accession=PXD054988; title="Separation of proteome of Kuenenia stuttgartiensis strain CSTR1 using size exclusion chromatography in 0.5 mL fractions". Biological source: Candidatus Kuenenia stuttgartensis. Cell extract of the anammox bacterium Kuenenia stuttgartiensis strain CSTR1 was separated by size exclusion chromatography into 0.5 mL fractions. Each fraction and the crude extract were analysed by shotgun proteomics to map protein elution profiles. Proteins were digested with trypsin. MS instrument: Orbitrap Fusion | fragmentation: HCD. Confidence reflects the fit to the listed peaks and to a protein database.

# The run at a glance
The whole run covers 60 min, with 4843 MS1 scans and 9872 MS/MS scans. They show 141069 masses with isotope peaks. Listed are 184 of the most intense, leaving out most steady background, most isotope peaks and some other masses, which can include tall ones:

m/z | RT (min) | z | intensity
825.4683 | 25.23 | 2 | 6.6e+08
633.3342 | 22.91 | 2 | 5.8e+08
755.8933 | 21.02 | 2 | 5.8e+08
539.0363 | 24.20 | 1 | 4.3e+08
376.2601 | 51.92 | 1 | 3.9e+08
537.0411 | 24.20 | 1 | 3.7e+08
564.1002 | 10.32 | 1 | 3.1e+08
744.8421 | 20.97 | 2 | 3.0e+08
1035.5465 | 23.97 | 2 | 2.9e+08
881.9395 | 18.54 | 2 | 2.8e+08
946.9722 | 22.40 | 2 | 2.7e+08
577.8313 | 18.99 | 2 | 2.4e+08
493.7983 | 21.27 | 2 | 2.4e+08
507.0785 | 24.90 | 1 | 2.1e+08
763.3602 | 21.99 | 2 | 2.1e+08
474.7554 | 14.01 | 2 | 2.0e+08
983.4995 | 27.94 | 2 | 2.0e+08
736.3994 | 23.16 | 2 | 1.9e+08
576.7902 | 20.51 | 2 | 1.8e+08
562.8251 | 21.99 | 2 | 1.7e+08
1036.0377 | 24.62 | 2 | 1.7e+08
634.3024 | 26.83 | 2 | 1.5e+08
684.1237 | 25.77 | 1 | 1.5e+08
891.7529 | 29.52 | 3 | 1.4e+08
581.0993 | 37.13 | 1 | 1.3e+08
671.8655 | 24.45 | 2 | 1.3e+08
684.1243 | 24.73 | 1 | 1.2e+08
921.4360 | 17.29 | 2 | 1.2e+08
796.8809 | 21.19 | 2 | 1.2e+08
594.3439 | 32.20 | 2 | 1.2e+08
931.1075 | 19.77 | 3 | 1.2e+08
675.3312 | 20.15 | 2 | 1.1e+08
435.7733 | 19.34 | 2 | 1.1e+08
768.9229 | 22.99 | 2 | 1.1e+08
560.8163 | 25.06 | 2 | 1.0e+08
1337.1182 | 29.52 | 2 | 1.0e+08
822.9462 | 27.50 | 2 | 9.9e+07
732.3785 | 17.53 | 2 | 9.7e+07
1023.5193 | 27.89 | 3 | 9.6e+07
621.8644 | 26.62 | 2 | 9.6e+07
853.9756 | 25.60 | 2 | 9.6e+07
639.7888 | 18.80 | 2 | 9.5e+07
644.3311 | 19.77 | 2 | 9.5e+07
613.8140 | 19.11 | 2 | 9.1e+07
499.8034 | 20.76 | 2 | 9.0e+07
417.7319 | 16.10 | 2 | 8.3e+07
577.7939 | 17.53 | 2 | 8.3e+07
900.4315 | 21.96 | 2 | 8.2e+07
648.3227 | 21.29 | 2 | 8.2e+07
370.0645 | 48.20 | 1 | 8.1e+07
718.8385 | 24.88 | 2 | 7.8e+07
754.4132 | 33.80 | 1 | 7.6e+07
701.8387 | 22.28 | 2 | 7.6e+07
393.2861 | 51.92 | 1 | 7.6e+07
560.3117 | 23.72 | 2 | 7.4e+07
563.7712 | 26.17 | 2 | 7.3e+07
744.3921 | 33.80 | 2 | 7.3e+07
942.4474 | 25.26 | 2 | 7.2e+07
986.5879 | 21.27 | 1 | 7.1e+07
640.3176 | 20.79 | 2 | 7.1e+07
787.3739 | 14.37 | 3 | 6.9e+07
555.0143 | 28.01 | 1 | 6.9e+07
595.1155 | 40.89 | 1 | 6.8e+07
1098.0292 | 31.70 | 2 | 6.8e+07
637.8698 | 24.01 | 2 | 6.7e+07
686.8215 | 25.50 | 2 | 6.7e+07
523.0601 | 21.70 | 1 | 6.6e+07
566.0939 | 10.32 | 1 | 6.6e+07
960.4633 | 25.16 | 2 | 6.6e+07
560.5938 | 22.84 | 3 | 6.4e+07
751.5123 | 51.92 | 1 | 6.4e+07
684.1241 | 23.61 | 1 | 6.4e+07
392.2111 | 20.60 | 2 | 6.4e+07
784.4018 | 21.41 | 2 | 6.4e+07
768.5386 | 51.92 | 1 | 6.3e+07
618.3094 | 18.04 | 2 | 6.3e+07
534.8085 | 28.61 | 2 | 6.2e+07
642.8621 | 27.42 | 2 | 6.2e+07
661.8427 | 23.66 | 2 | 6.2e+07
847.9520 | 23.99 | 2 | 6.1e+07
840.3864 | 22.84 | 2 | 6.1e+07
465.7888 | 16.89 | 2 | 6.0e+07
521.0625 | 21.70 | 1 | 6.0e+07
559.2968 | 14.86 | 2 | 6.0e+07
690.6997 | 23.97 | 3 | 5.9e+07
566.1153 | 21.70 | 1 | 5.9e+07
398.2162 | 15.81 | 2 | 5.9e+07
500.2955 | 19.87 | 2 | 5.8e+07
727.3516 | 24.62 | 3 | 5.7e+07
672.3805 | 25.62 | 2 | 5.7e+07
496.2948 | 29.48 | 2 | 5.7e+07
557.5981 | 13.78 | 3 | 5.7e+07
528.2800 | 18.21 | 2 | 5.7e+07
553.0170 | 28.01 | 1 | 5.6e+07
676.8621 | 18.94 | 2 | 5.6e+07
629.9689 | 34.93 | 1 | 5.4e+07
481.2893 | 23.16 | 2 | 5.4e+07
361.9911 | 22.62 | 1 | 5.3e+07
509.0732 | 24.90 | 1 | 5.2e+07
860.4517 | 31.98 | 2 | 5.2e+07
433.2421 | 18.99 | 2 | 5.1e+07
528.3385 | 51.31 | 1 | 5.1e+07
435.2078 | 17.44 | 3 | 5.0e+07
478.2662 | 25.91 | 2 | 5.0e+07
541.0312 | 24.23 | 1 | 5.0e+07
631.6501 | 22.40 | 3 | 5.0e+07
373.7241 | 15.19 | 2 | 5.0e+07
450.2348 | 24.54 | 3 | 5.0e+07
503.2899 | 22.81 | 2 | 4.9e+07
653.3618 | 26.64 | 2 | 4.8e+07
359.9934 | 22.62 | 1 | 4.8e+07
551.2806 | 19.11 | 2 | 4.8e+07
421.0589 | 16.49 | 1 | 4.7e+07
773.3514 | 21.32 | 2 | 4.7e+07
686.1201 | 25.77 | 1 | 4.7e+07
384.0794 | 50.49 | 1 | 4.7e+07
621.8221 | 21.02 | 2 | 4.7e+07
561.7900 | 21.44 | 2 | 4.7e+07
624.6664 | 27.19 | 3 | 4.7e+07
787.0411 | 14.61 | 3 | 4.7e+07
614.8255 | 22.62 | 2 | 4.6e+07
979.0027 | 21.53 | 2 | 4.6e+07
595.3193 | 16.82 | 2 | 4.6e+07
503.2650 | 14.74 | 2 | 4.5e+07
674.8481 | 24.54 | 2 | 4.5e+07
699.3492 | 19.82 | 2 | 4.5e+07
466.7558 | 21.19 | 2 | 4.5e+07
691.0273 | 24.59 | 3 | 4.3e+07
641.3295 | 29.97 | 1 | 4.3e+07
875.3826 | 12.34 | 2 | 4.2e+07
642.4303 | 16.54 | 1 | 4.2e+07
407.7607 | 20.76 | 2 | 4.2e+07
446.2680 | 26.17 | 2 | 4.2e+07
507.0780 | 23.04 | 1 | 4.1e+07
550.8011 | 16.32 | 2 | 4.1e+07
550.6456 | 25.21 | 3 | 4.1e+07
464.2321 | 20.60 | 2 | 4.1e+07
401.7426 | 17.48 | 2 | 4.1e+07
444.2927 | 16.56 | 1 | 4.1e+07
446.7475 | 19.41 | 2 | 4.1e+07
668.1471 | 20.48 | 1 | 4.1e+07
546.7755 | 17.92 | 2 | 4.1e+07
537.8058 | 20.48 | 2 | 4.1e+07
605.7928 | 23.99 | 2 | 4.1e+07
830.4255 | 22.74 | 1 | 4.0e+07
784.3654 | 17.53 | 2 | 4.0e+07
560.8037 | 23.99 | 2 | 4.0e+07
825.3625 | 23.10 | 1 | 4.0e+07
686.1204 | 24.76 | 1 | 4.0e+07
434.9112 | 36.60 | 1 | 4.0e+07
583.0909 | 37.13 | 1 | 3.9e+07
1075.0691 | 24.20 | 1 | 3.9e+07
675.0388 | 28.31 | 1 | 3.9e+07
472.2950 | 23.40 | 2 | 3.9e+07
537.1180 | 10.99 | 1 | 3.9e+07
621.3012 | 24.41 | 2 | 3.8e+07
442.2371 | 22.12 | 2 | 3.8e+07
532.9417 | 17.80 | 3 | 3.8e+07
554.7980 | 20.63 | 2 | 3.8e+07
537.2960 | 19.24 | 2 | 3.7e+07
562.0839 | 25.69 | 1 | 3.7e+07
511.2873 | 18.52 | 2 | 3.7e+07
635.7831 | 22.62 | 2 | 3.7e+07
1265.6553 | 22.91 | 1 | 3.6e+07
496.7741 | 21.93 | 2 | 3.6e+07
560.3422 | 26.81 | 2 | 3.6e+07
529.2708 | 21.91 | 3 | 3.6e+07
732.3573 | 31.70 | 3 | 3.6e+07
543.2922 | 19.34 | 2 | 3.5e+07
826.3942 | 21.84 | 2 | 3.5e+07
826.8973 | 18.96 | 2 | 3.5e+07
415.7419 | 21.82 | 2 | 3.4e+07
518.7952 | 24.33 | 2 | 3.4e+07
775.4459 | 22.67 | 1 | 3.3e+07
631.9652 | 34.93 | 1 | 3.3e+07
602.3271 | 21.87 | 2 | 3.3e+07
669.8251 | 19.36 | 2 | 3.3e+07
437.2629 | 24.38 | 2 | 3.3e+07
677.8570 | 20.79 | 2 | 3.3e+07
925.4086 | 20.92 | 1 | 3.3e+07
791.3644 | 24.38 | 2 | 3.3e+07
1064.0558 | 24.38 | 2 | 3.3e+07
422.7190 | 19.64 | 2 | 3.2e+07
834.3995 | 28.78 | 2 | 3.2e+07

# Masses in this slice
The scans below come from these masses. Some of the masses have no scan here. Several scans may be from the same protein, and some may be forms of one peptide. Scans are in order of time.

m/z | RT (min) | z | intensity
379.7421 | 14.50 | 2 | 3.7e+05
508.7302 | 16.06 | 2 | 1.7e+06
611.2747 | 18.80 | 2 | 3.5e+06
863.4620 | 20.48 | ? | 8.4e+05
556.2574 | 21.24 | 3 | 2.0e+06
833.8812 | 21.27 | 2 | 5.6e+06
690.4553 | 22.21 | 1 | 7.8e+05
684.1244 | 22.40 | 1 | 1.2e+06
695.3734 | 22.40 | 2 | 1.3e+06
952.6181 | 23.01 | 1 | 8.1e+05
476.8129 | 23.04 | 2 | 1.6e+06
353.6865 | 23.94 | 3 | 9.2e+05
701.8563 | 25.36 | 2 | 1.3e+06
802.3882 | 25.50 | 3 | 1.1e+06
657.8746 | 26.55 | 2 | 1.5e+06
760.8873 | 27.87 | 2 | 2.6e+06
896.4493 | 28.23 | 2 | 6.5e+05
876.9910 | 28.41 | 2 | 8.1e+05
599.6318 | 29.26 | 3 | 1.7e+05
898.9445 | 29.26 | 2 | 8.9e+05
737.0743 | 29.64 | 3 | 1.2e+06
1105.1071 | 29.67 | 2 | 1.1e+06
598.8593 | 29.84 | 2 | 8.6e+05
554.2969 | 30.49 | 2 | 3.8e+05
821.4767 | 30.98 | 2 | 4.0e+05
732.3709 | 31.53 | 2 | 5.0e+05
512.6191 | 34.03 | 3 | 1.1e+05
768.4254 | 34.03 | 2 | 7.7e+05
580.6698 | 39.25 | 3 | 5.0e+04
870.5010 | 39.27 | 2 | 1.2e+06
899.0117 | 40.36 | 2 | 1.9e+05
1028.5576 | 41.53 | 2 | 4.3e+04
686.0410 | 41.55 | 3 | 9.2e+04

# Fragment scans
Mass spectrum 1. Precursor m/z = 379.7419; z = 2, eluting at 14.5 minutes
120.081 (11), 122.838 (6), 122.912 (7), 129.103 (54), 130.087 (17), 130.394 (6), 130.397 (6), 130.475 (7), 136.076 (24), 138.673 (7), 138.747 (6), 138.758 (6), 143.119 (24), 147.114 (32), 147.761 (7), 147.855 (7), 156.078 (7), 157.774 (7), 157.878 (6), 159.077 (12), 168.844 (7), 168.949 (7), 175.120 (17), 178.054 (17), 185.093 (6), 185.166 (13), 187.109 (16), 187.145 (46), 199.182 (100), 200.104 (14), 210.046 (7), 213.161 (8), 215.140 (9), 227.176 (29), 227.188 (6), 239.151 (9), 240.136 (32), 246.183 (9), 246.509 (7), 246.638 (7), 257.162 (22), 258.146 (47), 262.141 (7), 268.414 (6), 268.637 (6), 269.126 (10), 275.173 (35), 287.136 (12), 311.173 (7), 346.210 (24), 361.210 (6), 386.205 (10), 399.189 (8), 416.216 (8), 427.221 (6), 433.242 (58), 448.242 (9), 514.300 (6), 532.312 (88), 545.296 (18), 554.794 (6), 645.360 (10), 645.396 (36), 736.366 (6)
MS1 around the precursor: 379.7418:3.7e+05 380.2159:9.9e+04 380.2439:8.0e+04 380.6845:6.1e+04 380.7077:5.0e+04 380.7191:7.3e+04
Proposed sequence: ILVSAQK
Certainty: very high
Source protein: Putative non-specific protein-tyrosine kinase (KsCSTR_35100, Q1Q6U3, Kuenenia stuttgartiensis)
Peaks accounted for: a2 at 199.182, y5 at 532.312, y4 at 433.242, y1-H2O at 129.103, y2-NH3 at 258.146, y6 at 645.396, y2 at 275.173, y1 at 147.114, b2 at 227.176, y3 at 346.210, y2-H2O at 257.162, y1-NH3 at 130.087, internal-VS at 187.109, internal-AQ at 200.104, internal-LV-CO at 185.166, internal-SAQ at 287.136, internal-SA at 159.077, internal-SAQ-H2O at 269.126, internal-VSAQ at 386.205, y4-NH3 at 416.216, internal-LV at 213.161, y5-H2O at 514.300

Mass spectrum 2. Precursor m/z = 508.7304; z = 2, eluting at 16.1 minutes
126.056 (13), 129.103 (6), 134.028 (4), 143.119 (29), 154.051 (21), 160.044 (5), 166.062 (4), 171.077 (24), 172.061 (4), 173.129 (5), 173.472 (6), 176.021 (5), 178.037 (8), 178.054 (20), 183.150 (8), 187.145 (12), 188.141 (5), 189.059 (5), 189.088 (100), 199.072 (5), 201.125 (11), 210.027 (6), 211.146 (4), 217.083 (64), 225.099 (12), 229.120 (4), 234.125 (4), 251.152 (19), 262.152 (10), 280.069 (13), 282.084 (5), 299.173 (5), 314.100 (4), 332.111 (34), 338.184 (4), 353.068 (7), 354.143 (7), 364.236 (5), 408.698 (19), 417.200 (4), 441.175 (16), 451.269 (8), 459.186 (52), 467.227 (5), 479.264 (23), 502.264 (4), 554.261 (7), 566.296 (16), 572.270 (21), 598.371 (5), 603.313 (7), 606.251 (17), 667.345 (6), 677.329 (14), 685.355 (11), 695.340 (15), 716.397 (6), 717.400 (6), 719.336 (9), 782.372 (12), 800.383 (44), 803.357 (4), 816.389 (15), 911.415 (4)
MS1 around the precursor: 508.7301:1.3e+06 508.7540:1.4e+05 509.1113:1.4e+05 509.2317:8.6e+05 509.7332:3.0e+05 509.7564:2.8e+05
Proposed sequence: SEDIIHSES
Certainty: very high
Source protein: Putative inosine-5'-monophosphate dehydrogenase related protein II (PAB2191, Q1Q1N9, Kuenenia stuttgartiensis)
Peaks accounted for: a2 at 189.088, b2 at 217.083, y4 at 459.186, y7 at 800.383, b3 at 332.111, internal-DIIH at 479.264, y5 at 572.270, internal-IH at 251.152, y4-H2O at 441.175, b6 at 695.340, b6-H2O at 677.329, internal-HS at 225.099, b7 at 782.372, internal-DI-CO at 201.125, y6 at 685.355, internal-IIHS at 451.269, y5-H2O at 554.261, internal-HSE at 354.143, y6-H2O at 667.345, b2-H2O at 199.072, internal-IIH at 364.236, internal-IHSE at 467.227, internal-DI at 229.120, b8 at 911.415, internal-IHS at 338.184, b3-H2O at 314.100

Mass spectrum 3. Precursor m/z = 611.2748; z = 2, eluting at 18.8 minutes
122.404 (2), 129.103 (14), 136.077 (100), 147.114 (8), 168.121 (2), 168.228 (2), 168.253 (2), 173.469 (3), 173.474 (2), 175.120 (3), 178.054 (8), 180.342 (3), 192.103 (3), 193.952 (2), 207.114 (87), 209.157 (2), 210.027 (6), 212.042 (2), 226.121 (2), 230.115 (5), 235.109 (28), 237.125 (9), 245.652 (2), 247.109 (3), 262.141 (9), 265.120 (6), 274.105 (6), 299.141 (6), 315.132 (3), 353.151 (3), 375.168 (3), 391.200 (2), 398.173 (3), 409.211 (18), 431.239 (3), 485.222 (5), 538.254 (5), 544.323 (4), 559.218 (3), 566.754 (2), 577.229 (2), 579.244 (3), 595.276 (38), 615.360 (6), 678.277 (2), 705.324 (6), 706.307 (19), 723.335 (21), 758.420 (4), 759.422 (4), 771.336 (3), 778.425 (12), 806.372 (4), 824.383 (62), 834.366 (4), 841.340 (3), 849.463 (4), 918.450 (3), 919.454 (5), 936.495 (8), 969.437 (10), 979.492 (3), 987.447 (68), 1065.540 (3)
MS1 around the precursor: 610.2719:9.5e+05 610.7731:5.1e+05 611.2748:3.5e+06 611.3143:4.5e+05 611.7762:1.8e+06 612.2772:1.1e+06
Proposed sequence: AYYTQGEFDK
Certainty: very high
Source protein: Uncharacterized protein (KsCSTR_02810, Q1PY34, Kuenenia stuttgartiensis)
Peaks accounted for: Imm-Y at 136.077, a2 at 207.114, y8 at 987.447, y7 at 824.383, y5 at 595.276, b2 at 235.109, y6 at 723.335, y6-NH3 at 706.307, y3 at 409.211, y1-H2O at 129.103, y8-H2O at 969.437, internal-YT-CO at 237.125, y2 at 262.141, y1 at 147.114, internal-YT at 265.120, y6-H2O at 705.324, y8-H2O 2+ at 485.222, y4 at 538.254, internal-TQ at 230.115, y7-H2O at 806.372, b3 at 398.173, internal-QGE at 315.132, internal-YT-H2O at 247.109, y9-H2O 2+ at 566.754, y3-H2O at 391.200

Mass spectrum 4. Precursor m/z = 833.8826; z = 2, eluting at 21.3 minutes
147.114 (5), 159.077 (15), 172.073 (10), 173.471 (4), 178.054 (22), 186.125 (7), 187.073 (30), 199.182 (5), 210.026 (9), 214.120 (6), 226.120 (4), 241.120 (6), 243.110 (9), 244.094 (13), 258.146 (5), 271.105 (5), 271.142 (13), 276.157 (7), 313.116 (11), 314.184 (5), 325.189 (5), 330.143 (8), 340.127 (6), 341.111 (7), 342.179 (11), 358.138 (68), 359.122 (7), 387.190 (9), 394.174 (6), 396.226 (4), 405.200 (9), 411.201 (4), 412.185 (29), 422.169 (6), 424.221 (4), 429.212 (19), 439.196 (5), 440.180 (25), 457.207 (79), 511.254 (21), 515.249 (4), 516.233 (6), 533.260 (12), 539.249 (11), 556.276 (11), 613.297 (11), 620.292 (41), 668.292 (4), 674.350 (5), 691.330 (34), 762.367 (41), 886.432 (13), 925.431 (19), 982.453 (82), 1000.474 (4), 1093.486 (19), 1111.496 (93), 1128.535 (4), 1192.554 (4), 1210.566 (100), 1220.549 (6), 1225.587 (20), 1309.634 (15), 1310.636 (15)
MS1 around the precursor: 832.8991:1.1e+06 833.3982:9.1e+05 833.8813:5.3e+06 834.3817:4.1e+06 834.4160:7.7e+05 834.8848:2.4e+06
Proposed sequence: DAGNVVEGYAASQEEK
Certainty: very high
Source protein: Uncharacterized protein (KsCSTR_02810, Q1PY34, Kuenenia stuttgartiensis)
Peaks accounted for: y11 at 1210.566, y10 at 1111.496, y9 at 982.453, b5 at 457.207, b4 at 358.138, y5 at 620.292, y7 at 762.367, y6 at 691.330, b2 at 187.073, b5-NH3 at 440.180, y10-H2O at 1093.486, a5 at 429.212, y8 at 925.431, a2 at 159.077, y12 M+1 at 1310.636, y12 at 1309.634, b3 at 244.094, internal-GNV at 271.142, y4 at 533.260, b6 at 556.276, internal-AGNV at 342.179, b6-NH3 at 539.249, internal-GN at 172.073, internal-AGN at 243.110, y3-H2O at 387.190, y3 at 405.200, a4 at 330.143, y2 at 276.157, internal-NV-CO at 186.125, b4-NH3 at 341.111, y4-NH3 at 516.233, b4-H2O at 340.127, internal-NV at 214.120, y2-H2O at 258.146, b5-H2O at 439.196, y1 at 147.114, y4-H2O at 515.249, b7-NH3 at 668.292, y11-H2O at 1192.554

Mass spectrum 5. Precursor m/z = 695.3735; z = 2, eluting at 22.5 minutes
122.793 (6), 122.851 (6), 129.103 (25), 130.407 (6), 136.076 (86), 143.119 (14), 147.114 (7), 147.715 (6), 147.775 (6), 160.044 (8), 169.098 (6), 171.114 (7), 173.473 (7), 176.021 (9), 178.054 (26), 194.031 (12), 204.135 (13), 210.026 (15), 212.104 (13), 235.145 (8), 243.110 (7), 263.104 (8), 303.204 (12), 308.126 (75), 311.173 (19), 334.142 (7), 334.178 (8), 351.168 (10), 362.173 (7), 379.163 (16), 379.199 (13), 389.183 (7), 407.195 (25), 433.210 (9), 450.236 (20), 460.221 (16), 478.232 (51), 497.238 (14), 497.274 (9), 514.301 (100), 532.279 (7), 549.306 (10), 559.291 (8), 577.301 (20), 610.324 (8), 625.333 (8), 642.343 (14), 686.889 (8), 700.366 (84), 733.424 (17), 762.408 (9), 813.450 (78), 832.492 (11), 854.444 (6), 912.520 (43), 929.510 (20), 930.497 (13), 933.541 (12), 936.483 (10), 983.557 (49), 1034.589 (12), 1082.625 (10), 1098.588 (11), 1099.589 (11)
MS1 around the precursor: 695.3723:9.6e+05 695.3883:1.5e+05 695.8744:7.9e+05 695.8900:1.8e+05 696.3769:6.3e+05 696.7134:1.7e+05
Proposed sequence: SGYVAVIGEPNVGK
Certainty: very high
Source protein: GTPase Era (era, Q1Q2B5, Kuenenia stuttgartiensis)
Peaks accounted for: y5 at 514.301, Imm-Y at 136.076, y7 at 700.366, y8 at 813.450, b3 at 308.126, b5 at 478.232, y10 at 983.557, y9 at 912.520, y1-H2O at 129.103, b4 at 407.195, b6 at 577.301, a5 at 450.236, internal-PNV at 311.173, b5-H2O at 460.221, internal-VA-CO at 143.119, a4 at 379.199, internal-PN at 212.104, y2 at 204.135, y3 at 303.204, a6 at 549.306, y11 at 1082.625, y5-NH3 at 497.274, b6-H2O at 559.291, y6-H2O at 625.333, internal-YVA at 334.178, internal-VA at 171.114, b4-H2O at 389.183, y1 at 147.114

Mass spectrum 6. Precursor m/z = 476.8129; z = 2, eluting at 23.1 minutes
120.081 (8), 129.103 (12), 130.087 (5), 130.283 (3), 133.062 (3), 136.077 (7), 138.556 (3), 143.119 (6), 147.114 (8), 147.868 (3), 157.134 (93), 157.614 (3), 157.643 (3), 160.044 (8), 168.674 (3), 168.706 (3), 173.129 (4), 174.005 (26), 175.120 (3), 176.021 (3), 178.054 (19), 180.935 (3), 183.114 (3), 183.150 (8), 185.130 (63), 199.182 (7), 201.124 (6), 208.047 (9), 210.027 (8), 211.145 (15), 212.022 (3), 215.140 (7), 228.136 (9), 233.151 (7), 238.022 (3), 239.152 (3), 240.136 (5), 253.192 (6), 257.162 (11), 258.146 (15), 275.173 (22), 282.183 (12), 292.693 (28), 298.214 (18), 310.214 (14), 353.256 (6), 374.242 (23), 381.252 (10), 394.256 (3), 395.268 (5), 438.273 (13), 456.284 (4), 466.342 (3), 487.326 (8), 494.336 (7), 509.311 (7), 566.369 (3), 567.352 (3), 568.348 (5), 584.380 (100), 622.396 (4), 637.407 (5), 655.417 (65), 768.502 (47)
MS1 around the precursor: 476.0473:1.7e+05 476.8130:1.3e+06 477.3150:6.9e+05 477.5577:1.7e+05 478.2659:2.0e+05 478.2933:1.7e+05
Proposed sequence: ALIAPLVQK
Certainty: very high
Source protein: Putative non-specific protein-tyrosine kinase (KsCSTR_35100, Q1Q6U3, Kuenenia stuttgartiensis)
Peaks accounted for: y5 at 584.380, a2 at 157.134, y6 at 655.417, b2 at 185.130, y7 at 768.502, y5 2+ at 292.693, y3 at 374.242, y2 at 275.173, b3 at 298.214, internal-PL at 211.145, y2-NH3 at 258.146, internal-PLV at 310.214, internal-PLVQ at 438.273, y1-H2O at 129.103, internal-IAP at 282.183, y2-H2O at 257.162, internal-APLV at 381.252, internal-VQ at 228.136, y4 at 487.326, y1 at 147.114, internal-PL-CO at 183.150, internal-LIAP at 395.268, y1-NH3 at 130.087, y5-NH3 at 567.352

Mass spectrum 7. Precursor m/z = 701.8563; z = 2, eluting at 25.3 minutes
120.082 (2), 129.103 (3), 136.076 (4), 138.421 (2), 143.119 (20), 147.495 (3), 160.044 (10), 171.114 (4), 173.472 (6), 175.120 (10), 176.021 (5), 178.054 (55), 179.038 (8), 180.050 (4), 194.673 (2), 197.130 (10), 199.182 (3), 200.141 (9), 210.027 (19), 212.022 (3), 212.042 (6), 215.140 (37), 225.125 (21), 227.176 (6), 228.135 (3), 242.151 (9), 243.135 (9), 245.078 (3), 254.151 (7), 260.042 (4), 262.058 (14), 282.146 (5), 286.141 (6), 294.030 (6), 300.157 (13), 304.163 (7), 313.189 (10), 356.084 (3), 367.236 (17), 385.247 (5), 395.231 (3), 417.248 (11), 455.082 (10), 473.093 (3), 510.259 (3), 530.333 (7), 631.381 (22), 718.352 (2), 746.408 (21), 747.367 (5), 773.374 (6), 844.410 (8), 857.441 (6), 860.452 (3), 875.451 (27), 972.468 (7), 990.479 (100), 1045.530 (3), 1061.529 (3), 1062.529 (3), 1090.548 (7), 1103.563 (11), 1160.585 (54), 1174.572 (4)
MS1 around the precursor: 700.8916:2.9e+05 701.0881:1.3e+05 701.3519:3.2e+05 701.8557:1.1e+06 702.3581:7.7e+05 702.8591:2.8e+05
Proposed sequence: ELGIDEDTIIER
Certainty: very high
Source protein: siroheme decarboxylase (nirD/nirG, Q1PXI2, Kuenenia stuttgartiensis)
Peaks accounted for: y8 at 990.479, y10 at 1160.585, a2 at 215.140, y7 at 875.451, y5 at 631.381, b2-H2O at 225.125, y6 at 746.408, internal-LG-CO at 143.119, b3 at 300.157, y3 at 417.248, y9 at 1103.563, y1 at 175.120, b2 at 243.135, y2 at 304.163, y4 at 530.333, y8-H2O at 972.468, internal-GID at 286.141, y7-H2O at 857.441, internal-II at 227.176, b3-H2O at 282.146, internal-LG at 171.114, internal-II-CO at 199.182, b4-H2O at 395.231, b5-H2O at 510.259, internal-DE at 245.078

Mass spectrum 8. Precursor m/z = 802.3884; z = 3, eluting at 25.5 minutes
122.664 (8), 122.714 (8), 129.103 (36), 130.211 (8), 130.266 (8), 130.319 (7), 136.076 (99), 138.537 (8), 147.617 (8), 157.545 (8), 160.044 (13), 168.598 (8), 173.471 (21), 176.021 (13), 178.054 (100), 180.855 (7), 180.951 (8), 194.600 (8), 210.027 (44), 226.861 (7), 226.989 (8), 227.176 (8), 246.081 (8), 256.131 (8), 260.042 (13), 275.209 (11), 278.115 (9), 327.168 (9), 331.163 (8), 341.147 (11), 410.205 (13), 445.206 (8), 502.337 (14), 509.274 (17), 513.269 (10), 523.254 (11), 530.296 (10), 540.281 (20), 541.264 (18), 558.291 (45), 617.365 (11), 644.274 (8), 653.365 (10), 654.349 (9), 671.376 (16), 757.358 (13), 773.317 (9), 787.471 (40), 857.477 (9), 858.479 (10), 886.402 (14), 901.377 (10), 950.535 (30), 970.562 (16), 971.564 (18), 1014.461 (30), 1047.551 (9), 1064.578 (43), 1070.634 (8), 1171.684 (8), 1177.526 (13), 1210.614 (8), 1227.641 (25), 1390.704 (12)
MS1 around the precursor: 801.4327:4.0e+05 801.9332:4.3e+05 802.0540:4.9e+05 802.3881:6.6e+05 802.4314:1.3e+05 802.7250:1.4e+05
Proposed sequence: IPENMTAEQYYNYGLDNIKK with an M+1 precursor
Certainty: very high
Source protein: Uncharacterized protein (KsCSTR_02810, Q1PY34, Kuenenia stuttgartiensis)
Peaks accounted for: Imm-Y at 136.076, y9 at 1064.578, y7 at 787.471, y1-H2O at 129.103, b9 at 1014.461, y8 at 950.535, y10 at 1227.641, y4 at 502.337, b8 at 886.402, b10 at 1177.526, b7 at 757.358, y11 at 1390.704, y5 at 617.365, y2 at 275.209, internal-PEN at 341.147, y9-NH3 at 1047.551, internal-PENMTA at 644.274, y10-NH3 at 1210.614

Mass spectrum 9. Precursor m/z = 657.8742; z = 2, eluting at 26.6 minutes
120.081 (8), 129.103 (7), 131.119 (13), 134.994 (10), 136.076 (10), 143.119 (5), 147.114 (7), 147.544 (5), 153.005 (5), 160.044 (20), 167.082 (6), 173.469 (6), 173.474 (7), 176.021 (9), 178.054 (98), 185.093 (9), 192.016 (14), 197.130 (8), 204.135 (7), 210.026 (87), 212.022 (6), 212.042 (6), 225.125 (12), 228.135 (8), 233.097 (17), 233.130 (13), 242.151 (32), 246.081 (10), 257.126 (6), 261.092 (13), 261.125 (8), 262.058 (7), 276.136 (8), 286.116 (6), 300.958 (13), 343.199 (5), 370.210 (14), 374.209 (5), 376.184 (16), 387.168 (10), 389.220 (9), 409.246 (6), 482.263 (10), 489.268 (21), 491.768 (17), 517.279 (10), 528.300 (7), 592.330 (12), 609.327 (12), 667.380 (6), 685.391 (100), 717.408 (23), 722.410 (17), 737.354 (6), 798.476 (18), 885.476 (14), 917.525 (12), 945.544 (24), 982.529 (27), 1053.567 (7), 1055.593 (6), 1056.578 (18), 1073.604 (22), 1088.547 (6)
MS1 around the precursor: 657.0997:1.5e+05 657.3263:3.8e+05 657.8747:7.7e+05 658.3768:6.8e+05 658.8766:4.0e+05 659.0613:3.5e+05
Proposed sequence: IQQFIPVIGDGK
Certainty: very high
Source protein: Putative dehydratase OleE (oleE, Q1PXS0, Kuenenia stuttgartiensis)
Peaks accounted for: y7 at 685.391, b2 at 242.151, y9 at 945.544, y10 at 1073.604, y5 at 489.268, y10-NH3 at 1056.578, y8 at 798.476, y4 at 376.184, b3 at 370.210, b2-NH3 at 225.125, y11-H2O 2+ at 592.330, internal-PVIGD at 482.263, b4 at 517.279, internal-QFI at 389.220, Imm-F at 120.081, y1-H2O at 129.103, y2 at 204.135, y1 at 147.114, y10-H2O 2+ at 528.300, y7-H2O at 667.380, y10-H2O at 1055.593, y7 2+ at 343.199

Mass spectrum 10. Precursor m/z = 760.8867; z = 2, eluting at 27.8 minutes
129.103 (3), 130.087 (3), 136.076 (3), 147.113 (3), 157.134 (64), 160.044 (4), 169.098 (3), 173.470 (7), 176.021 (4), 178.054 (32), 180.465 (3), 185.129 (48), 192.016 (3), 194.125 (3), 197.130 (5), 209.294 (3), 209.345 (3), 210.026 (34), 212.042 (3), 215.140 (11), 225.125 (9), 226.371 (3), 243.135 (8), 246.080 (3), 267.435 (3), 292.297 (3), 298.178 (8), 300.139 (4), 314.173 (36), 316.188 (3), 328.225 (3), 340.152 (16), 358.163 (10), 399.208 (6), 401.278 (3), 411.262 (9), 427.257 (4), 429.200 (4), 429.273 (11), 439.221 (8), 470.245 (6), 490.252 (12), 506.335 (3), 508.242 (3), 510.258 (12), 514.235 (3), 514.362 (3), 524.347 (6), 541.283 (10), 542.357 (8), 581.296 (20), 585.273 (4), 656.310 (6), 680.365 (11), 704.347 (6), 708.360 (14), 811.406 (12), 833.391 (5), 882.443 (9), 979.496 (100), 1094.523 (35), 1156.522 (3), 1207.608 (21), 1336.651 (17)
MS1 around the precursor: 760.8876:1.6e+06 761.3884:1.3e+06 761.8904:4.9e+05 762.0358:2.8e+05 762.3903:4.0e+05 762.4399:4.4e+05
Proposed sequence: AIELDPAMVAAYEK
Certainty: very high
Source protein: Uncharacterized protein (KsCSTR_02810, Q1PY34, Kuenenia stuttgartiensis)
Peaks accounted for: y9 at 979.496, a2 at 157.134, b2 at 185.129, b3 at 314.173, y10 at 1094.523, y11 at 1207.608, y5 at 581.296, y12 at 1336.651, internal-ELD-H2O at 340.152, y9 2+ at 490.252, y4 at 510.258, y7 at 811.406, y6 at 680.365, internal-IE-CO at 215.140, internal-ELD at 358.163, internal-PAMVAA at 541.283, y8 at 882.443, internal-IE-H2O at 225.125, y3 at 439.221, internal-IE at 243.135, internal-PAMV at 399.208, internal-PAMVA at 470.245, internal-PAM at 300.139, b4 at 427.257, internal-PA at 169.098, y1 at 147.113, Imm-Y at 136.076, y1-H2O at 129.103, y1-NH3 at 130.087

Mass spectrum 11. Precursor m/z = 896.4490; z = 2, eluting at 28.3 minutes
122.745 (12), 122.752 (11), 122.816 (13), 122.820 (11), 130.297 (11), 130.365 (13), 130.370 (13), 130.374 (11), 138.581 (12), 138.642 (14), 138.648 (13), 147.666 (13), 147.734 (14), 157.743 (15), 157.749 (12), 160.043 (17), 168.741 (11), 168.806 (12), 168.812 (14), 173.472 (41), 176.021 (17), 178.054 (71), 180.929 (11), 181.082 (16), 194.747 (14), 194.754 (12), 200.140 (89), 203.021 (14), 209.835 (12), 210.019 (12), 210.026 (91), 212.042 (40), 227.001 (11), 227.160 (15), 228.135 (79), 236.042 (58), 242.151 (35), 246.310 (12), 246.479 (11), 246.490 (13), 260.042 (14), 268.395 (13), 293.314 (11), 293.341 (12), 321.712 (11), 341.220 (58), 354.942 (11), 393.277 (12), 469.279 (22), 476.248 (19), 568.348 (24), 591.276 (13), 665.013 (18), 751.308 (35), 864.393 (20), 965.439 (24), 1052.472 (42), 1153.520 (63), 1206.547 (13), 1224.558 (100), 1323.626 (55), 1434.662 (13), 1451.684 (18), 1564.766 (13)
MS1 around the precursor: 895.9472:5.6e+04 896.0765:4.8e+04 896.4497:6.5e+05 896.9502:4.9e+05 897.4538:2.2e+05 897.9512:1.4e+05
Proposed sequence: NILQVATSTLC[Carbamidomethyl]DNNTK
Certainty: very high
Source protein: Uncharacterized protein (kuste3119, Q1Q1I5, Kuenenia stuttgartiensis)
Peaks accounted for: y11 at 1224.558, a2 at 200.140, b2 at 228.135, y10 at 1153.520, b3 at 341.220, y12 at 1323.626, y9 at 1052.472, internal-LQ at 242.151, y6 at 751.308, y8 at 965.439, b5 at 568.348, b4 at 469.279, y7 at 864.393, y4 at 476.248, y13 at 1451.684, y14 at 1564.766, y13-NH3 at 1434.662, y5 at 591.276, y11-H2O at 1206.547

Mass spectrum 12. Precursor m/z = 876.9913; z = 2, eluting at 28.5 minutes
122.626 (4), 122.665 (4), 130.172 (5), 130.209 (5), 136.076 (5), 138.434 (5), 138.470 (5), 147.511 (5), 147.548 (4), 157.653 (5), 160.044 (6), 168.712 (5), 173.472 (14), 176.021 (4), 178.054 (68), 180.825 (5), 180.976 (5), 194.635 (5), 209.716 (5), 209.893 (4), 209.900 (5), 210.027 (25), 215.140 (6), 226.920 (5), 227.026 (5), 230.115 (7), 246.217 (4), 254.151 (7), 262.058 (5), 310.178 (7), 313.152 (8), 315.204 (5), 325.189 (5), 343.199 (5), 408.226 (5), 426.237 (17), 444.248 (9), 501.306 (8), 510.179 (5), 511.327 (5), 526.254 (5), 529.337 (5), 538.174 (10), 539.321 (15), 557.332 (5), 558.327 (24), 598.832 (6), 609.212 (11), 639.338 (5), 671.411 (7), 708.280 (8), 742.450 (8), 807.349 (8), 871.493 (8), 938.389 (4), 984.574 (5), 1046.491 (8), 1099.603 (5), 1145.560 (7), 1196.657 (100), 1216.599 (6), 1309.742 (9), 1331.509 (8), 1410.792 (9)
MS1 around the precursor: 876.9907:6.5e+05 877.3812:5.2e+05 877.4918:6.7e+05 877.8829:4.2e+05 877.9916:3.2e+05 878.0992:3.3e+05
Proposed sequence: LTGATLPDIEAIGPASVK
Certainty: very high
Source protein: Putative non-specific protein-tyrosine kinase (KsCSTR_35100, Q1Q6U3, Kuenenia stuttgartiensis)
Peaks accounted for: y12 at 1196.657, y6 at 558.327, b5-H2O at 426.237, b6-H2O at 539.321, b5 at 444.248, y13 at 1309.742, y14 at 1410.792, y9 at 871.493, y8 at 742.450, internal-GPAS at 313.152, y5 at 501.306, internal-TGA at 230.115, b3-H2O at 254.151, y7 at 671.411, b2 at 215.140, y12 2+ at 598.832, a6 at 529.337, internal-PDIEA at 526.254, internal-PDIEAI at 639.338, y10 at 984.574, b6 at 557.332, y3-H2O at 315.204, b4 at 343.199, y11 at 1099.603, b4-H2O at 325.189

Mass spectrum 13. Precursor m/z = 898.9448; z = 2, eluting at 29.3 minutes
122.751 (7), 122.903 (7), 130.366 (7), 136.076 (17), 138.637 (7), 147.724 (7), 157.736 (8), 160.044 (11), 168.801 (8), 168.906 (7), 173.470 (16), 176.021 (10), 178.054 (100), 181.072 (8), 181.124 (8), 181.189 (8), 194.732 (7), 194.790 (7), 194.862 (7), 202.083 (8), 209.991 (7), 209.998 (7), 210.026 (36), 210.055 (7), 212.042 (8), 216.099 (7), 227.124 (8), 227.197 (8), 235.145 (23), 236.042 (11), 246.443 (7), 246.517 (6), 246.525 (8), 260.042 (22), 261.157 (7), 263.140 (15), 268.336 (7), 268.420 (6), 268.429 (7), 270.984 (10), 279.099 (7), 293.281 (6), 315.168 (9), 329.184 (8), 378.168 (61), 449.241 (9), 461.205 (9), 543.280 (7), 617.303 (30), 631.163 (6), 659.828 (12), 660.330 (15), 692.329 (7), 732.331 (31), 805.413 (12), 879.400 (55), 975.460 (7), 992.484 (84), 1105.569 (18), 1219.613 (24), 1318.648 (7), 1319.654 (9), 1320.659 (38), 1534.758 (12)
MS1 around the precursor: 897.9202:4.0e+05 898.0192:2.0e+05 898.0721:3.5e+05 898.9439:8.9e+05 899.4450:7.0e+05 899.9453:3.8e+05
Proposed sequence: VYDVTNILFDGNNANK
Certainty: very high
Source protein: DUF4912 domain-containing protein (kustc1176, Q1PXG0, Kuenenia stuttgartiensis)
Peaks accounted for: y9 at 992.484, b3 at 378.168, y8 at 879.400, y12 at 1320.659, y7 at 732.331, y6 at 617.303, y11 at 1219.613, a2 at 235.145, y10 at 1105.569, Imm-Y at 136.076, b2 at 263.140, b7 at 805.413, y14 at 1534.758, y3-NH3 at 315.168, internal-TNI at 329.184, internal-TN at 216.099, y2 at 261.157, internal-YD at 279.099, y9-NH3 at 975.460, b6 at 692.329

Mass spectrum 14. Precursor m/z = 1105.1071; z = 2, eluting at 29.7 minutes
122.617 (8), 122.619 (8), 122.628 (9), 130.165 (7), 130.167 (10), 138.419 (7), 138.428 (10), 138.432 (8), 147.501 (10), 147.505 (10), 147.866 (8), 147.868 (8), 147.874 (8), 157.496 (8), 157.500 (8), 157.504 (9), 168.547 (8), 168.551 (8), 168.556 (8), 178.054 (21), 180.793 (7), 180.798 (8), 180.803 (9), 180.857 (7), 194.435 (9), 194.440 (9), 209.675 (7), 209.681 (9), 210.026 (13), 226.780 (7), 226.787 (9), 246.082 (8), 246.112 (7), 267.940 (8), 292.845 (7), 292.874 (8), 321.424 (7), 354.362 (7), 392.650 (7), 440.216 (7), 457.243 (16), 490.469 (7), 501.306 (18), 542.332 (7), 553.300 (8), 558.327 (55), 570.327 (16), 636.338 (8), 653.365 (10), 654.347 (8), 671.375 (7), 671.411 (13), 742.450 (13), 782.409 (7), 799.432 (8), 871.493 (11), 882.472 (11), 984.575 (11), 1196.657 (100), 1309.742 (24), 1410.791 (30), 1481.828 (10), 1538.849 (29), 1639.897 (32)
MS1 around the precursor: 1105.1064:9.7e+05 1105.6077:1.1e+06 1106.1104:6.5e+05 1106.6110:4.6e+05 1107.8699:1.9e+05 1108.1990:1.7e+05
Compared with scan 12, this peptide measures about 456.23 Da heavier. Shared peaks include scan 12's y6, y7, y8, y9, y10, y12, y13 and y14. Shifted by that mass: that scan's b2 to 671.375 (b6 here), b4 to 799.432 (b8 here).
Proposed sequence: LTQNLTGATLPDIEAIGPASVK
Certainty: very high
Source protein: Putative non-specific protein-tyrosine kinase (KsCSTR_35100, Q1Q6U3, Kuenenia stuttgartiensis)
Peaks accounted for: y12 at 1196.657, y6 at 558.327, y17 at 1639.897, y14 at 1410.791, y16 at 1538.849, y13 at 1309.742, y5 at 501.306, b5 at 570.327, b4 at 457.243, y8 at 742.450, y7 at 671.411, y9 at 871.493, y10 at 984.575, b9-H2O at 882.472, y15 at 1481.828, b6-H2O at 653.365, b6-NH3 at 654.347, b5-NH3 at 553.300, b8 at 799.432, b6 at 671.375, b4-NH3 at 440.216, b8-NH3 at 782.409, a5 at 542.332

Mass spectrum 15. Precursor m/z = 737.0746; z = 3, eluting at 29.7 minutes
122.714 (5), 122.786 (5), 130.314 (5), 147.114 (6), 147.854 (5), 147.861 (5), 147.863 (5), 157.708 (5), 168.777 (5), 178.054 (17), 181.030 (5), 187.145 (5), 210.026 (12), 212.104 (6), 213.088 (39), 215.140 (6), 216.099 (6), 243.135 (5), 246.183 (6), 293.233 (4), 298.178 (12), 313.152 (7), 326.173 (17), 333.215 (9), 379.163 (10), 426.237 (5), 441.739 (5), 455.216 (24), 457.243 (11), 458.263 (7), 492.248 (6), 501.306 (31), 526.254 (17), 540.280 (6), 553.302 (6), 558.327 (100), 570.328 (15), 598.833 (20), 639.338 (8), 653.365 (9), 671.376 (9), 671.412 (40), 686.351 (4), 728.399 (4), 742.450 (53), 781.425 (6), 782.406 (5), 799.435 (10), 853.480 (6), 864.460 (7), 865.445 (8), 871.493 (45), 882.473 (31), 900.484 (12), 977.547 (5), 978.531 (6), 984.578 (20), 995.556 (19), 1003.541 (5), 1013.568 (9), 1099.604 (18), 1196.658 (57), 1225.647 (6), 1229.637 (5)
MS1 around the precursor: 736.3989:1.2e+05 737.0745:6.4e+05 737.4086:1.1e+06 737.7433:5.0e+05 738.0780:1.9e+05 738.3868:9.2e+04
The same neutral mass as scan 14, in a different charge state and at about the same time. Recurring here: scan 14's b8, y5, y6, y7, y8, y9, y10 and y12.
Proposed sequence: LTQNLTGATLPDIEAIGPASVK
Certainty: very high
Source protein: Putative non-specific protein-tyrosine kinase (KsCSTR_35100, Q1Q6U3, Kuenenia stuttgartiensis)
Peaks accounted for: y6 at 558.327, y12 at 1196.658, y8 at 742.450, y9 at 871.493, y7 at 671.412, internal-PD at 213.088, b9-H2O at 882.473, y5 at 501.306, internal-PDIE at 455.216, y12 2+ at 598.833, y10 at 984.578, b10-H2O at 995.556, y11 at 1099.604, internal-PDIEA at 526.254, b3-NH3 at 326.173, b5 at 570.328, b9 at 900.484, b4 at 457.243, b8 at 799.435, b6 at 671.376, b6-H2O at 653.365, y3 at 333.215, b10 at 1013.568, internal-PDIEAI at 639.338, internal-GPAS at 313.152, b8-H2O at 781.425, y1 at 147.114, y2 at 246.183, b12 at 1225.647, b2 at 215.140, b5-NH3 at 553.302, y9-H2O at 853.480, internal-IE at 243.135, a2 at 187.145, b8-NH3 at 782.406, b7 at 728.399

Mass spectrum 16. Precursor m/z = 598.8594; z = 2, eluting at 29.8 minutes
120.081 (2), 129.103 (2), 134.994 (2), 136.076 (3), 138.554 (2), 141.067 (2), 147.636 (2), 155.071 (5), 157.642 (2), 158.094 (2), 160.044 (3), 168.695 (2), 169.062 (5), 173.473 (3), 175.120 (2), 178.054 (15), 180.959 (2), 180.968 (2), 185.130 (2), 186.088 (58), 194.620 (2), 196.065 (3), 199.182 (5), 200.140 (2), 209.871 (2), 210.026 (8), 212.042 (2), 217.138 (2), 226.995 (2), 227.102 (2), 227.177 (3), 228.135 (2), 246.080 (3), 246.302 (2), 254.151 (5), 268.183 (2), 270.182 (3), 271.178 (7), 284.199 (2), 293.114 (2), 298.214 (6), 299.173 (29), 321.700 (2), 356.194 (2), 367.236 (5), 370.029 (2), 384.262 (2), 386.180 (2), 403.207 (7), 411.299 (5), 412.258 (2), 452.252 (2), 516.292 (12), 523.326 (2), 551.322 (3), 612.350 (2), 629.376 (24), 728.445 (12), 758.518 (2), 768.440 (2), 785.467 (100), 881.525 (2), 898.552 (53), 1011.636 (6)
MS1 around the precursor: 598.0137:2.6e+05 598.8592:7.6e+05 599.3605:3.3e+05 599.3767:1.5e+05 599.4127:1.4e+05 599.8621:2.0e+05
Proposed sequence: ANIIGVILNNR
Certainty: very high
Source protein: Putative non-specific protein-tyrosine kinase (KsCSTR_35100, Q1Q6U3, Kuenenia stuttgartiensis)
Peaks accounted for: y7 at 785.467, b2 at 186.088, y8 at 898.552, b3 at 299.173, y5 at 629.376, y4 at 516.292, y6 at 728.445, y3 at 403.207, a3 at 271.178, y9 at 1011.636, b2-NH3 at 169.062, internal-II-CO at 199.182, internal-II at 227.177, internal-IGV at 270.182, b6-NH3 at 551.322, y1 at 175.120, b5-NH3 at 452.252, b4 at 412.258, y7-NH3 at 768.440, y8-NH3 at 881.525, internal-NI-CO at 200.140, a2 at 158.094, y3-NH3 at 386.180, internal-NI at 228.135, internal-IIG at 284.199, y5-NH3 at 612.350, a4 at 384.262

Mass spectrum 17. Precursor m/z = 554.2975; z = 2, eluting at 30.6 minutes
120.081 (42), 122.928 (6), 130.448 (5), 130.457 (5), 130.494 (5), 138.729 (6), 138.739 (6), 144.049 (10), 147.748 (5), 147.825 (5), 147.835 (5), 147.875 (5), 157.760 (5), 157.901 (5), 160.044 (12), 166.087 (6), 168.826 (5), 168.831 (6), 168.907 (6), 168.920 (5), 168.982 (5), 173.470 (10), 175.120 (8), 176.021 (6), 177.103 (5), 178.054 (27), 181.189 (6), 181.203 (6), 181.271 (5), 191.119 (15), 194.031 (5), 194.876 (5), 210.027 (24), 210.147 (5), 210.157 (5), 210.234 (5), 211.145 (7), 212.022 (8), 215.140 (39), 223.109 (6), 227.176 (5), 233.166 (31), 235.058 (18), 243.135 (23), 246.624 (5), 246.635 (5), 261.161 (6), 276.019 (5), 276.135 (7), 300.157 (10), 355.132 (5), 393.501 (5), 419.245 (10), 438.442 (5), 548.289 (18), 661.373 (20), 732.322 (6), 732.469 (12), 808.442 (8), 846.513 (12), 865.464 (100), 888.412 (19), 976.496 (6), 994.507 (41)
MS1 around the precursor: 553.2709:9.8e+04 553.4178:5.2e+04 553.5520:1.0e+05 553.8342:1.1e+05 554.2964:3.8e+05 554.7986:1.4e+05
Proposed sequence: IEGFLEMIR
Certainty: very high
Source protein: Uncharacterized protein (kuste3119, Q1Q1I5, Kuenenia stuttgartiensis)
Peaks accounted for: y7 at 865.464, Imm-F at 120.081, y8 at 994.507, a2 at 215.140, internal-FL-CO at 233.166, b2 at 243.135, y5 at 661.373, y4 at 548.289, y3 at 419.245, b3 at 300.157, y6 at 808.442, y1 at 175.120, internal-FL at 261.161, y8-H2O at 976.496

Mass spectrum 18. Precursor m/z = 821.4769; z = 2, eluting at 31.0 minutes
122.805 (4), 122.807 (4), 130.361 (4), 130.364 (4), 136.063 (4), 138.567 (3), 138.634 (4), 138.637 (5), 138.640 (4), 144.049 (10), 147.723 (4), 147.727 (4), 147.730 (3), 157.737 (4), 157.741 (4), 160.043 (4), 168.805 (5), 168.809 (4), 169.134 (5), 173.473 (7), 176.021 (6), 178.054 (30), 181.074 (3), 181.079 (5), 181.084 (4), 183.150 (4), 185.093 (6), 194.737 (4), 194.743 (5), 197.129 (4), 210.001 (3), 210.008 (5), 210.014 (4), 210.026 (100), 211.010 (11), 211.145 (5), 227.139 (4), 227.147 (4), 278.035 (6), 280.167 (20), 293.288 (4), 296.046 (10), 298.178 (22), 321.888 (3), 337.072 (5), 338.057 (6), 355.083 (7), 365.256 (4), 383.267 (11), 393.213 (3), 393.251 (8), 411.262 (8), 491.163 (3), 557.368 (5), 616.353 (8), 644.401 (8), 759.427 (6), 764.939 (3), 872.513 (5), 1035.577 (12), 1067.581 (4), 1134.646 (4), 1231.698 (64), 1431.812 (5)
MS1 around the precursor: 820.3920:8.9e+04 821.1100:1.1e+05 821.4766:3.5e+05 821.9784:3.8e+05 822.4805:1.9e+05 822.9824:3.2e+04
Proposed sequence: IPSIPVYIDSPLTVK
Certainty: very high
Source protein: Metallo-beta-lactamase family protein, RNA-specific (KsCSTR_48160, Q1PVS7, Kuenenia stuttgartiensis)
Peaks accounted for: y11 at 1231.698, b3 at 298.178, b3-H2O at 280.167, y9 at 1035.577, a4 at 383.267, b4 at 411.262, y11 2+ at 616.353, b4-H2O at 393.251, y6 at 644.401, y7 at 759.427, y13 at 1431.812, y5 at 557.368, y8 at 872.513, b2 at 211.145, a2 at 183.150, b10-H2O at 1067.581, y10 at 1134.646, y14 2+ at 764.939

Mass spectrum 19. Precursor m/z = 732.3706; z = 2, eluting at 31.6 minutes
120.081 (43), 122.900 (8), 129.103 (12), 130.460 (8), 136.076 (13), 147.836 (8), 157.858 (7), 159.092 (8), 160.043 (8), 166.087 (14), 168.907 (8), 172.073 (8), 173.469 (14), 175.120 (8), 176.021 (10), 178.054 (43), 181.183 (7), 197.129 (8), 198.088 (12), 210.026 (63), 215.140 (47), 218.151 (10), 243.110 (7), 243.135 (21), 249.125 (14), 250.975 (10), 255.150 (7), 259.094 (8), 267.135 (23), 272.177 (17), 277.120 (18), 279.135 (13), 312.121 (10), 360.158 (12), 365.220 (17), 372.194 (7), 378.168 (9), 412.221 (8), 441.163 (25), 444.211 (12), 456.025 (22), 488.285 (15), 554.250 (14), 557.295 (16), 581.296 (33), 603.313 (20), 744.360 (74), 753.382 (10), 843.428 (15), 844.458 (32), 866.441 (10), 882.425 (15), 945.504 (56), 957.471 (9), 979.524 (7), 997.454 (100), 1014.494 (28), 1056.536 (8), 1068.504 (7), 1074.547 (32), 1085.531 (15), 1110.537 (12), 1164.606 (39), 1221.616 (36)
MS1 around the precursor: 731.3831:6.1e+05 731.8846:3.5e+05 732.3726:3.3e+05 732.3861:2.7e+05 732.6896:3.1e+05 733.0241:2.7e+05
Proposed sequence: EIFETIQDALER
Certainty: very high
Source protein: Cofactor modifying protein-like protein (cmo, A0A2C9CDP9, Kuenenia stuttgartiensis)
Peaks accounted for: y8 at 945.504, a2 at 215.140, Imm-F at 120.081, y10 at 1221.616, y7 at 844.458, y9 at 1074.547, b2 at 243.135, y5 at 603.313, b7-H2O at 843.428, y4 at 488.285, internal-FET-H2O at 360.158, internal-FET at 378.168, y1 at 175.120, y9-H2O at 1056.536, b3-H2O at 372.194

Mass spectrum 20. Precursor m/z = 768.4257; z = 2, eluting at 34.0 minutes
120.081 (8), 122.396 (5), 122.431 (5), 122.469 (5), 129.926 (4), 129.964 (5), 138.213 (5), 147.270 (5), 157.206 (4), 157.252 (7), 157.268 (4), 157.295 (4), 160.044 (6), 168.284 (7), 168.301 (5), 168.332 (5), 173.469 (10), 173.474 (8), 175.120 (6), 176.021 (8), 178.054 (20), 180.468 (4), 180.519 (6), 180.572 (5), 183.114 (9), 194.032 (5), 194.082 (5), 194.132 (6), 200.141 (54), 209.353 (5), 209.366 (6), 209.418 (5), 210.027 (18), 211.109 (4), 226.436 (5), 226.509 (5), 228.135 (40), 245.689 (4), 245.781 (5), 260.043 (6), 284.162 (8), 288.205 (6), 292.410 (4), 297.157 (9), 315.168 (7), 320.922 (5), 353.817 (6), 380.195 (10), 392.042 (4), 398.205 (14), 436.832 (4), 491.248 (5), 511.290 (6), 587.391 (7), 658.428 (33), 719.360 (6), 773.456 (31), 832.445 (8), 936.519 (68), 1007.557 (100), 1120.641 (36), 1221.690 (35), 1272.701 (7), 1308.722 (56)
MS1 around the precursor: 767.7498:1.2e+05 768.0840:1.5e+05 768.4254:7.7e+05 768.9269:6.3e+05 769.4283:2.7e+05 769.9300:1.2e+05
Proposed sequence: NLSTLAYDASLVLR
Certainty: very high
Source protein: DUF4912 domain-containing protein (kustc1176, Q1PXG0, Kuenenia stuttgartiensis)
Peaks accounted for: y9 at 1007.557, y8 at 936.519, y12 at 1308.722, a2 at 200.141, b2 at 228.135, y10 at 1120.641, y11 at 1221.690, y6 at 658.428, y7 at 773.456, b4-H2O at 398.205, b3-H2O at 297.157, y5 at 587.391, b3 at 315.168, y1 at 175.120, b5-H2O at 511.290, y2 at 288.205, b2-NH3 at 211.109

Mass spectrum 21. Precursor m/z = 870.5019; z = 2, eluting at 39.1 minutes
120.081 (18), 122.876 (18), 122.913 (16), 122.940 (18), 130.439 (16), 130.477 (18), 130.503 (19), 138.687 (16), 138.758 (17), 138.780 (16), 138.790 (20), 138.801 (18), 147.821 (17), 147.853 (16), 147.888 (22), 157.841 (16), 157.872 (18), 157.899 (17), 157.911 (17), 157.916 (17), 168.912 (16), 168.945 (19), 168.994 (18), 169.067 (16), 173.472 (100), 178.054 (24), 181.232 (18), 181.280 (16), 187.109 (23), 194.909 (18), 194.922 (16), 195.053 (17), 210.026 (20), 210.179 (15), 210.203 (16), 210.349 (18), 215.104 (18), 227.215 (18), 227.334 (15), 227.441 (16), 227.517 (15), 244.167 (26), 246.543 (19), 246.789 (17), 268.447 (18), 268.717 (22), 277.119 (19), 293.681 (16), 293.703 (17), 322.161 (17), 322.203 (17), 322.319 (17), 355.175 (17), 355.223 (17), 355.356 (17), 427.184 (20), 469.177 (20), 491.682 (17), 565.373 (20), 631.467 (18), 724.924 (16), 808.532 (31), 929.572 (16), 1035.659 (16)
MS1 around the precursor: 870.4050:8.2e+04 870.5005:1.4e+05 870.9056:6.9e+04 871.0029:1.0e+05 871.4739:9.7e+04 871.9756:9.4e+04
Proposed sequence: DVETFLNLPLLGAIPK
Certainty: high
Source protein: Putative non-specific protein-tyrosine kinase (KsCSTR_35100, Q1Q6U3, Kuenenia stuttgartiensis)
Peaks accounted for: y8 at 808.532, y2 at 244.167, a2 at 187.109, b4-H2O at 427.184, Imm-F at 120.081, b2 at 215.104, y10 at 1035.659

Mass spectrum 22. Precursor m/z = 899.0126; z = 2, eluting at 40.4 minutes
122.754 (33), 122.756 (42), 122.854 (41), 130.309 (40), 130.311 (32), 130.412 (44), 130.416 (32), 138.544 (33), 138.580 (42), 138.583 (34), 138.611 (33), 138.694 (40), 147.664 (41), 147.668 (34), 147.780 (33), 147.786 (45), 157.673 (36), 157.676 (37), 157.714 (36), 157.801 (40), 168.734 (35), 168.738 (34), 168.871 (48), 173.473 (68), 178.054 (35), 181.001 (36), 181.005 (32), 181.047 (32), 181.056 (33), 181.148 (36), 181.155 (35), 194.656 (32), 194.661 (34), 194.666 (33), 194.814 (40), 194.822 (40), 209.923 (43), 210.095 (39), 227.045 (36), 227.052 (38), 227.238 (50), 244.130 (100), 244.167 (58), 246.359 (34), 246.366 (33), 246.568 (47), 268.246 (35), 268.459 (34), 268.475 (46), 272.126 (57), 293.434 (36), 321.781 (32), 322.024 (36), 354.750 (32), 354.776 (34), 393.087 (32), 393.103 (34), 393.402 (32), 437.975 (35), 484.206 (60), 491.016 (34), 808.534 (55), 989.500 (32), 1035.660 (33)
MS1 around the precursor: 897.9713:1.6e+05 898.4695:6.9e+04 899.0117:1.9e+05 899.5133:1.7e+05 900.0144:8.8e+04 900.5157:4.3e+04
Proposed sequence: [Carbamidomethyl]-DVETFLNLPLLGAIPK
Certainty: very low
Source protein: Putative non-specific protein-tyrosine kinase (KsCSTR_35100, Q1Q6U3, Kuenenia stuttgartiensis), if the peptide is right
Peaks accounted for: a2 at 244.130, b4-H2O at 484.206, y2 at 244.167, b2 at 272.126, y8 at 808.534, y10 at 1035.660, b8 at 989.500

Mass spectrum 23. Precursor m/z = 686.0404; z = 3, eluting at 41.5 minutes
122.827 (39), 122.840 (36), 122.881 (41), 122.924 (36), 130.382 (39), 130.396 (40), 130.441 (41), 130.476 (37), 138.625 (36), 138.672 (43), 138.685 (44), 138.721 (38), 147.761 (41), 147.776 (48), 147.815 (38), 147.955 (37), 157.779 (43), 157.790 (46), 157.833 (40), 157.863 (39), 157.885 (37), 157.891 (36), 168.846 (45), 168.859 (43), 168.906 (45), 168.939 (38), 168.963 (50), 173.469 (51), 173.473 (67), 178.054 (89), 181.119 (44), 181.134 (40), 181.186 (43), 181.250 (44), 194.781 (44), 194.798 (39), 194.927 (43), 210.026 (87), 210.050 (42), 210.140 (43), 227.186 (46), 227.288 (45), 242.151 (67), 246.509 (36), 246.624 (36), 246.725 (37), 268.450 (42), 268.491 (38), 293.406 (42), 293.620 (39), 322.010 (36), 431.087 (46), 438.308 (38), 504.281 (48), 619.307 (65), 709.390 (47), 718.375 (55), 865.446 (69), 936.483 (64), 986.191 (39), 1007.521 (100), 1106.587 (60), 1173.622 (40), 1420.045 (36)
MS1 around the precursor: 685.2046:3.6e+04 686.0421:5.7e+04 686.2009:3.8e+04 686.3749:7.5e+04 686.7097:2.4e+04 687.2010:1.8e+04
Proposed sequence: LQPVAVENVVAAFVDSIER
Certainty: high
Source protein: Putative dehydratase OleE (oleE, Q1PXS0, Kuenenia stuttgartiensis)
Peaks accounted for: y9 at 1007.521, y7 at 865.446, b2 at 242.151, y5 at 619.307, y8 at 936.483, y10 at 1106.587, y6 at 718.375, y4 at 504.281

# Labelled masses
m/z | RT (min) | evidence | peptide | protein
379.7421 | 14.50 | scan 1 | ILVSAQK | Putative non-specific protein-tyrosine kinase (Q1Q6U3)
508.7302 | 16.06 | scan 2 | SEDIIHSES | Putative inosine-5'-monophosphate dehydrogenase related protein II (Q1Q1N9)
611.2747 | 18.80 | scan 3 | AYYTQGEFDK | Uncharacterized protein (Q1PY34)
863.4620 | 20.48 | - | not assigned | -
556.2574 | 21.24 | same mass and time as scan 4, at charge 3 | DAGNVVEGYAASQEEK | Uncharacterized protein (Q1PY34)
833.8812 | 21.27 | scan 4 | DAGNVVEGYAASQEEK | Uncharacterized protein (Q1PY34)
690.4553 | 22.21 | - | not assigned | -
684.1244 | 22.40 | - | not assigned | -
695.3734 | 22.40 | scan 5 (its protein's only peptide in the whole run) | SGYVAVIGEPNVGK | era (rests on one peptide)
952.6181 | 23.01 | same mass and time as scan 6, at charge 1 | ALIAPLVQK | Putative non-specific protein-tyrosine kinase (Q1Q6U3)
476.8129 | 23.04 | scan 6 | ALIAPLVQK | Putative non-specific protein-tyrosine kinase (Q1Q6U3)
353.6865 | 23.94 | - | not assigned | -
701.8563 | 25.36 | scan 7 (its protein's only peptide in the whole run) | ELGIDEDTIIER | nirD/nirG (rests on one peptide)
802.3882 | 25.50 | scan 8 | IPENMTAEQYYNYGLDNIKK with an M+1 precursor | Uncharacterized protein (Q1PY34)
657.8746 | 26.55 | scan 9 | IQQFIPVIGDGK | oleE
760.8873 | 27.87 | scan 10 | AIELDPAMVAAYEK | Uncharacterized protein (Q1PY34)
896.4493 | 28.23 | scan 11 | NILQVATSTLC[Carbamidomethyl]DNNTK | Uncharacterized protein (Q1Q1I5)
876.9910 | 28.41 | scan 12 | LTGATLPDIEAIGPASVK | Putative non-specific protein-tyrosine kinase (Q1Q6U3)
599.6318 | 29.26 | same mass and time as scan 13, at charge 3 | VYDVTNILFDGNNANK | DUF4912 domain-containing protein (Q1PXG0)
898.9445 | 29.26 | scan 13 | VYDVTNILFDGNNANK | DUF4912 domain-containing protein (Q1PXG0)
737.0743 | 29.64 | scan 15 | LTQNLTGATLPDIEAIGPASVK | Putative non-specific protein-tyrosine kinase (Q1Q6U3)
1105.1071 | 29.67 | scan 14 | LTQNLTGATLPDIEAIGPASVK | Putative non-specific protein-tyrosine kinase (Q1Q6U3)
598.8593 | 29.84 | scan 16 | ANIIGVILNNR | Putative non-specific protein-tyrosine kinase (Q1Q6U3)
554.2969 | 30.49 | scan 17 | IEGFLEMIR | Uncharacterized protein (Q1Q1I5)
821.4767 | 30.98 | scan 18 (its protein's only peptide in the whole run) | IPSIPVYIDSPLTVK | Metallo-beta-lactamase family protein, RNA-specific (Q1PVS7) (rests on one peptide)
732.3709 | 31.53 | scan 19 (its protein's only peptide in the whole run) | EIFETIQDALER | cmo (rests on one peptide)
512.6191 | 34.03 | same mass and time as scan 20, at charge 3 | NLSTLAYDASLVLR | DUF4912 domain-containing protein (Q1PXG0)
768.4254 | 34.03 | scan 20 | NLSTLAYDASLVLR | DUF4912 domain-containing protein (Q1PXG0)
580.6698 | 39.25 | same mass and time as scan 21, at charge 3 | DVETFLNLPLLGAIPK | Putative non-specific protein-tyrosine kinase (Q1Q6U3)
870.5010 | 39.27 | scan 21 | DVETFLNLPLLGAIPK | Putative non-specific protein-tyrosine kinase (Q1Q6U3)
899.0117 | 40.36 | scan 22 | [Carbamidomethyl]-DVETFLNLPLLGAIPK (only a guess) | Putative non-specific protein-tyrosine kinase (Q1Q6U3), if the peptide is right
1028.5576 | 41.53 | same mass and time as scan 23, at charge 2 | LQPVAVENVVAAFVDSIER | oleE
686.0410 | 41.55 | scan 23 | LQPVAVENVVAAFVDSIER | oleE

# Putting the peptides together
- Scans 1, 6, 12, 14, 15, 16 and 21: 6 peptides of Putative non-specific protein-tyrosine kinase (KsCSTR_35100, Q1Q6U3, Kuenenia stuttgartiensis). These scans cover residues 50-56, 250-271, 321-336, 525-533 and 535-545 of its 557 residues. Scan 22 may belong here too.
- Scans 3, 4, 8 and 10: 4 peptides of Uncharacterized protein (KsCSTR_02810, Q1PY34, Kuenenia stuttgartiensis). These scans cover residues 37-52, 57-76, 89-102 and 106-115 of its 244 residues.
- Scans 9 and 23: 2 peptides of Putative dehydratase OleE (oleE, Q1PXS0, Kuenenia stuttgartiensis). These scans cover residues 168-179 and 182-200 of its 297 residues.
- Scans 11 and 17: 2 peptides of Uncharacterized protein (kuste3119, Q1Q1I5, Kuenenia stuttgartiensis). These scans cover residues 151-166 and 432-440 of its 455 residues.
- Scans 13 and 20: 2 peptides of DUF4912 domain-containing protein (kustc1176, Q1PXG0, Kuenenia stuttgartiensis). These scans cover residues 127-156 of its 261 residues.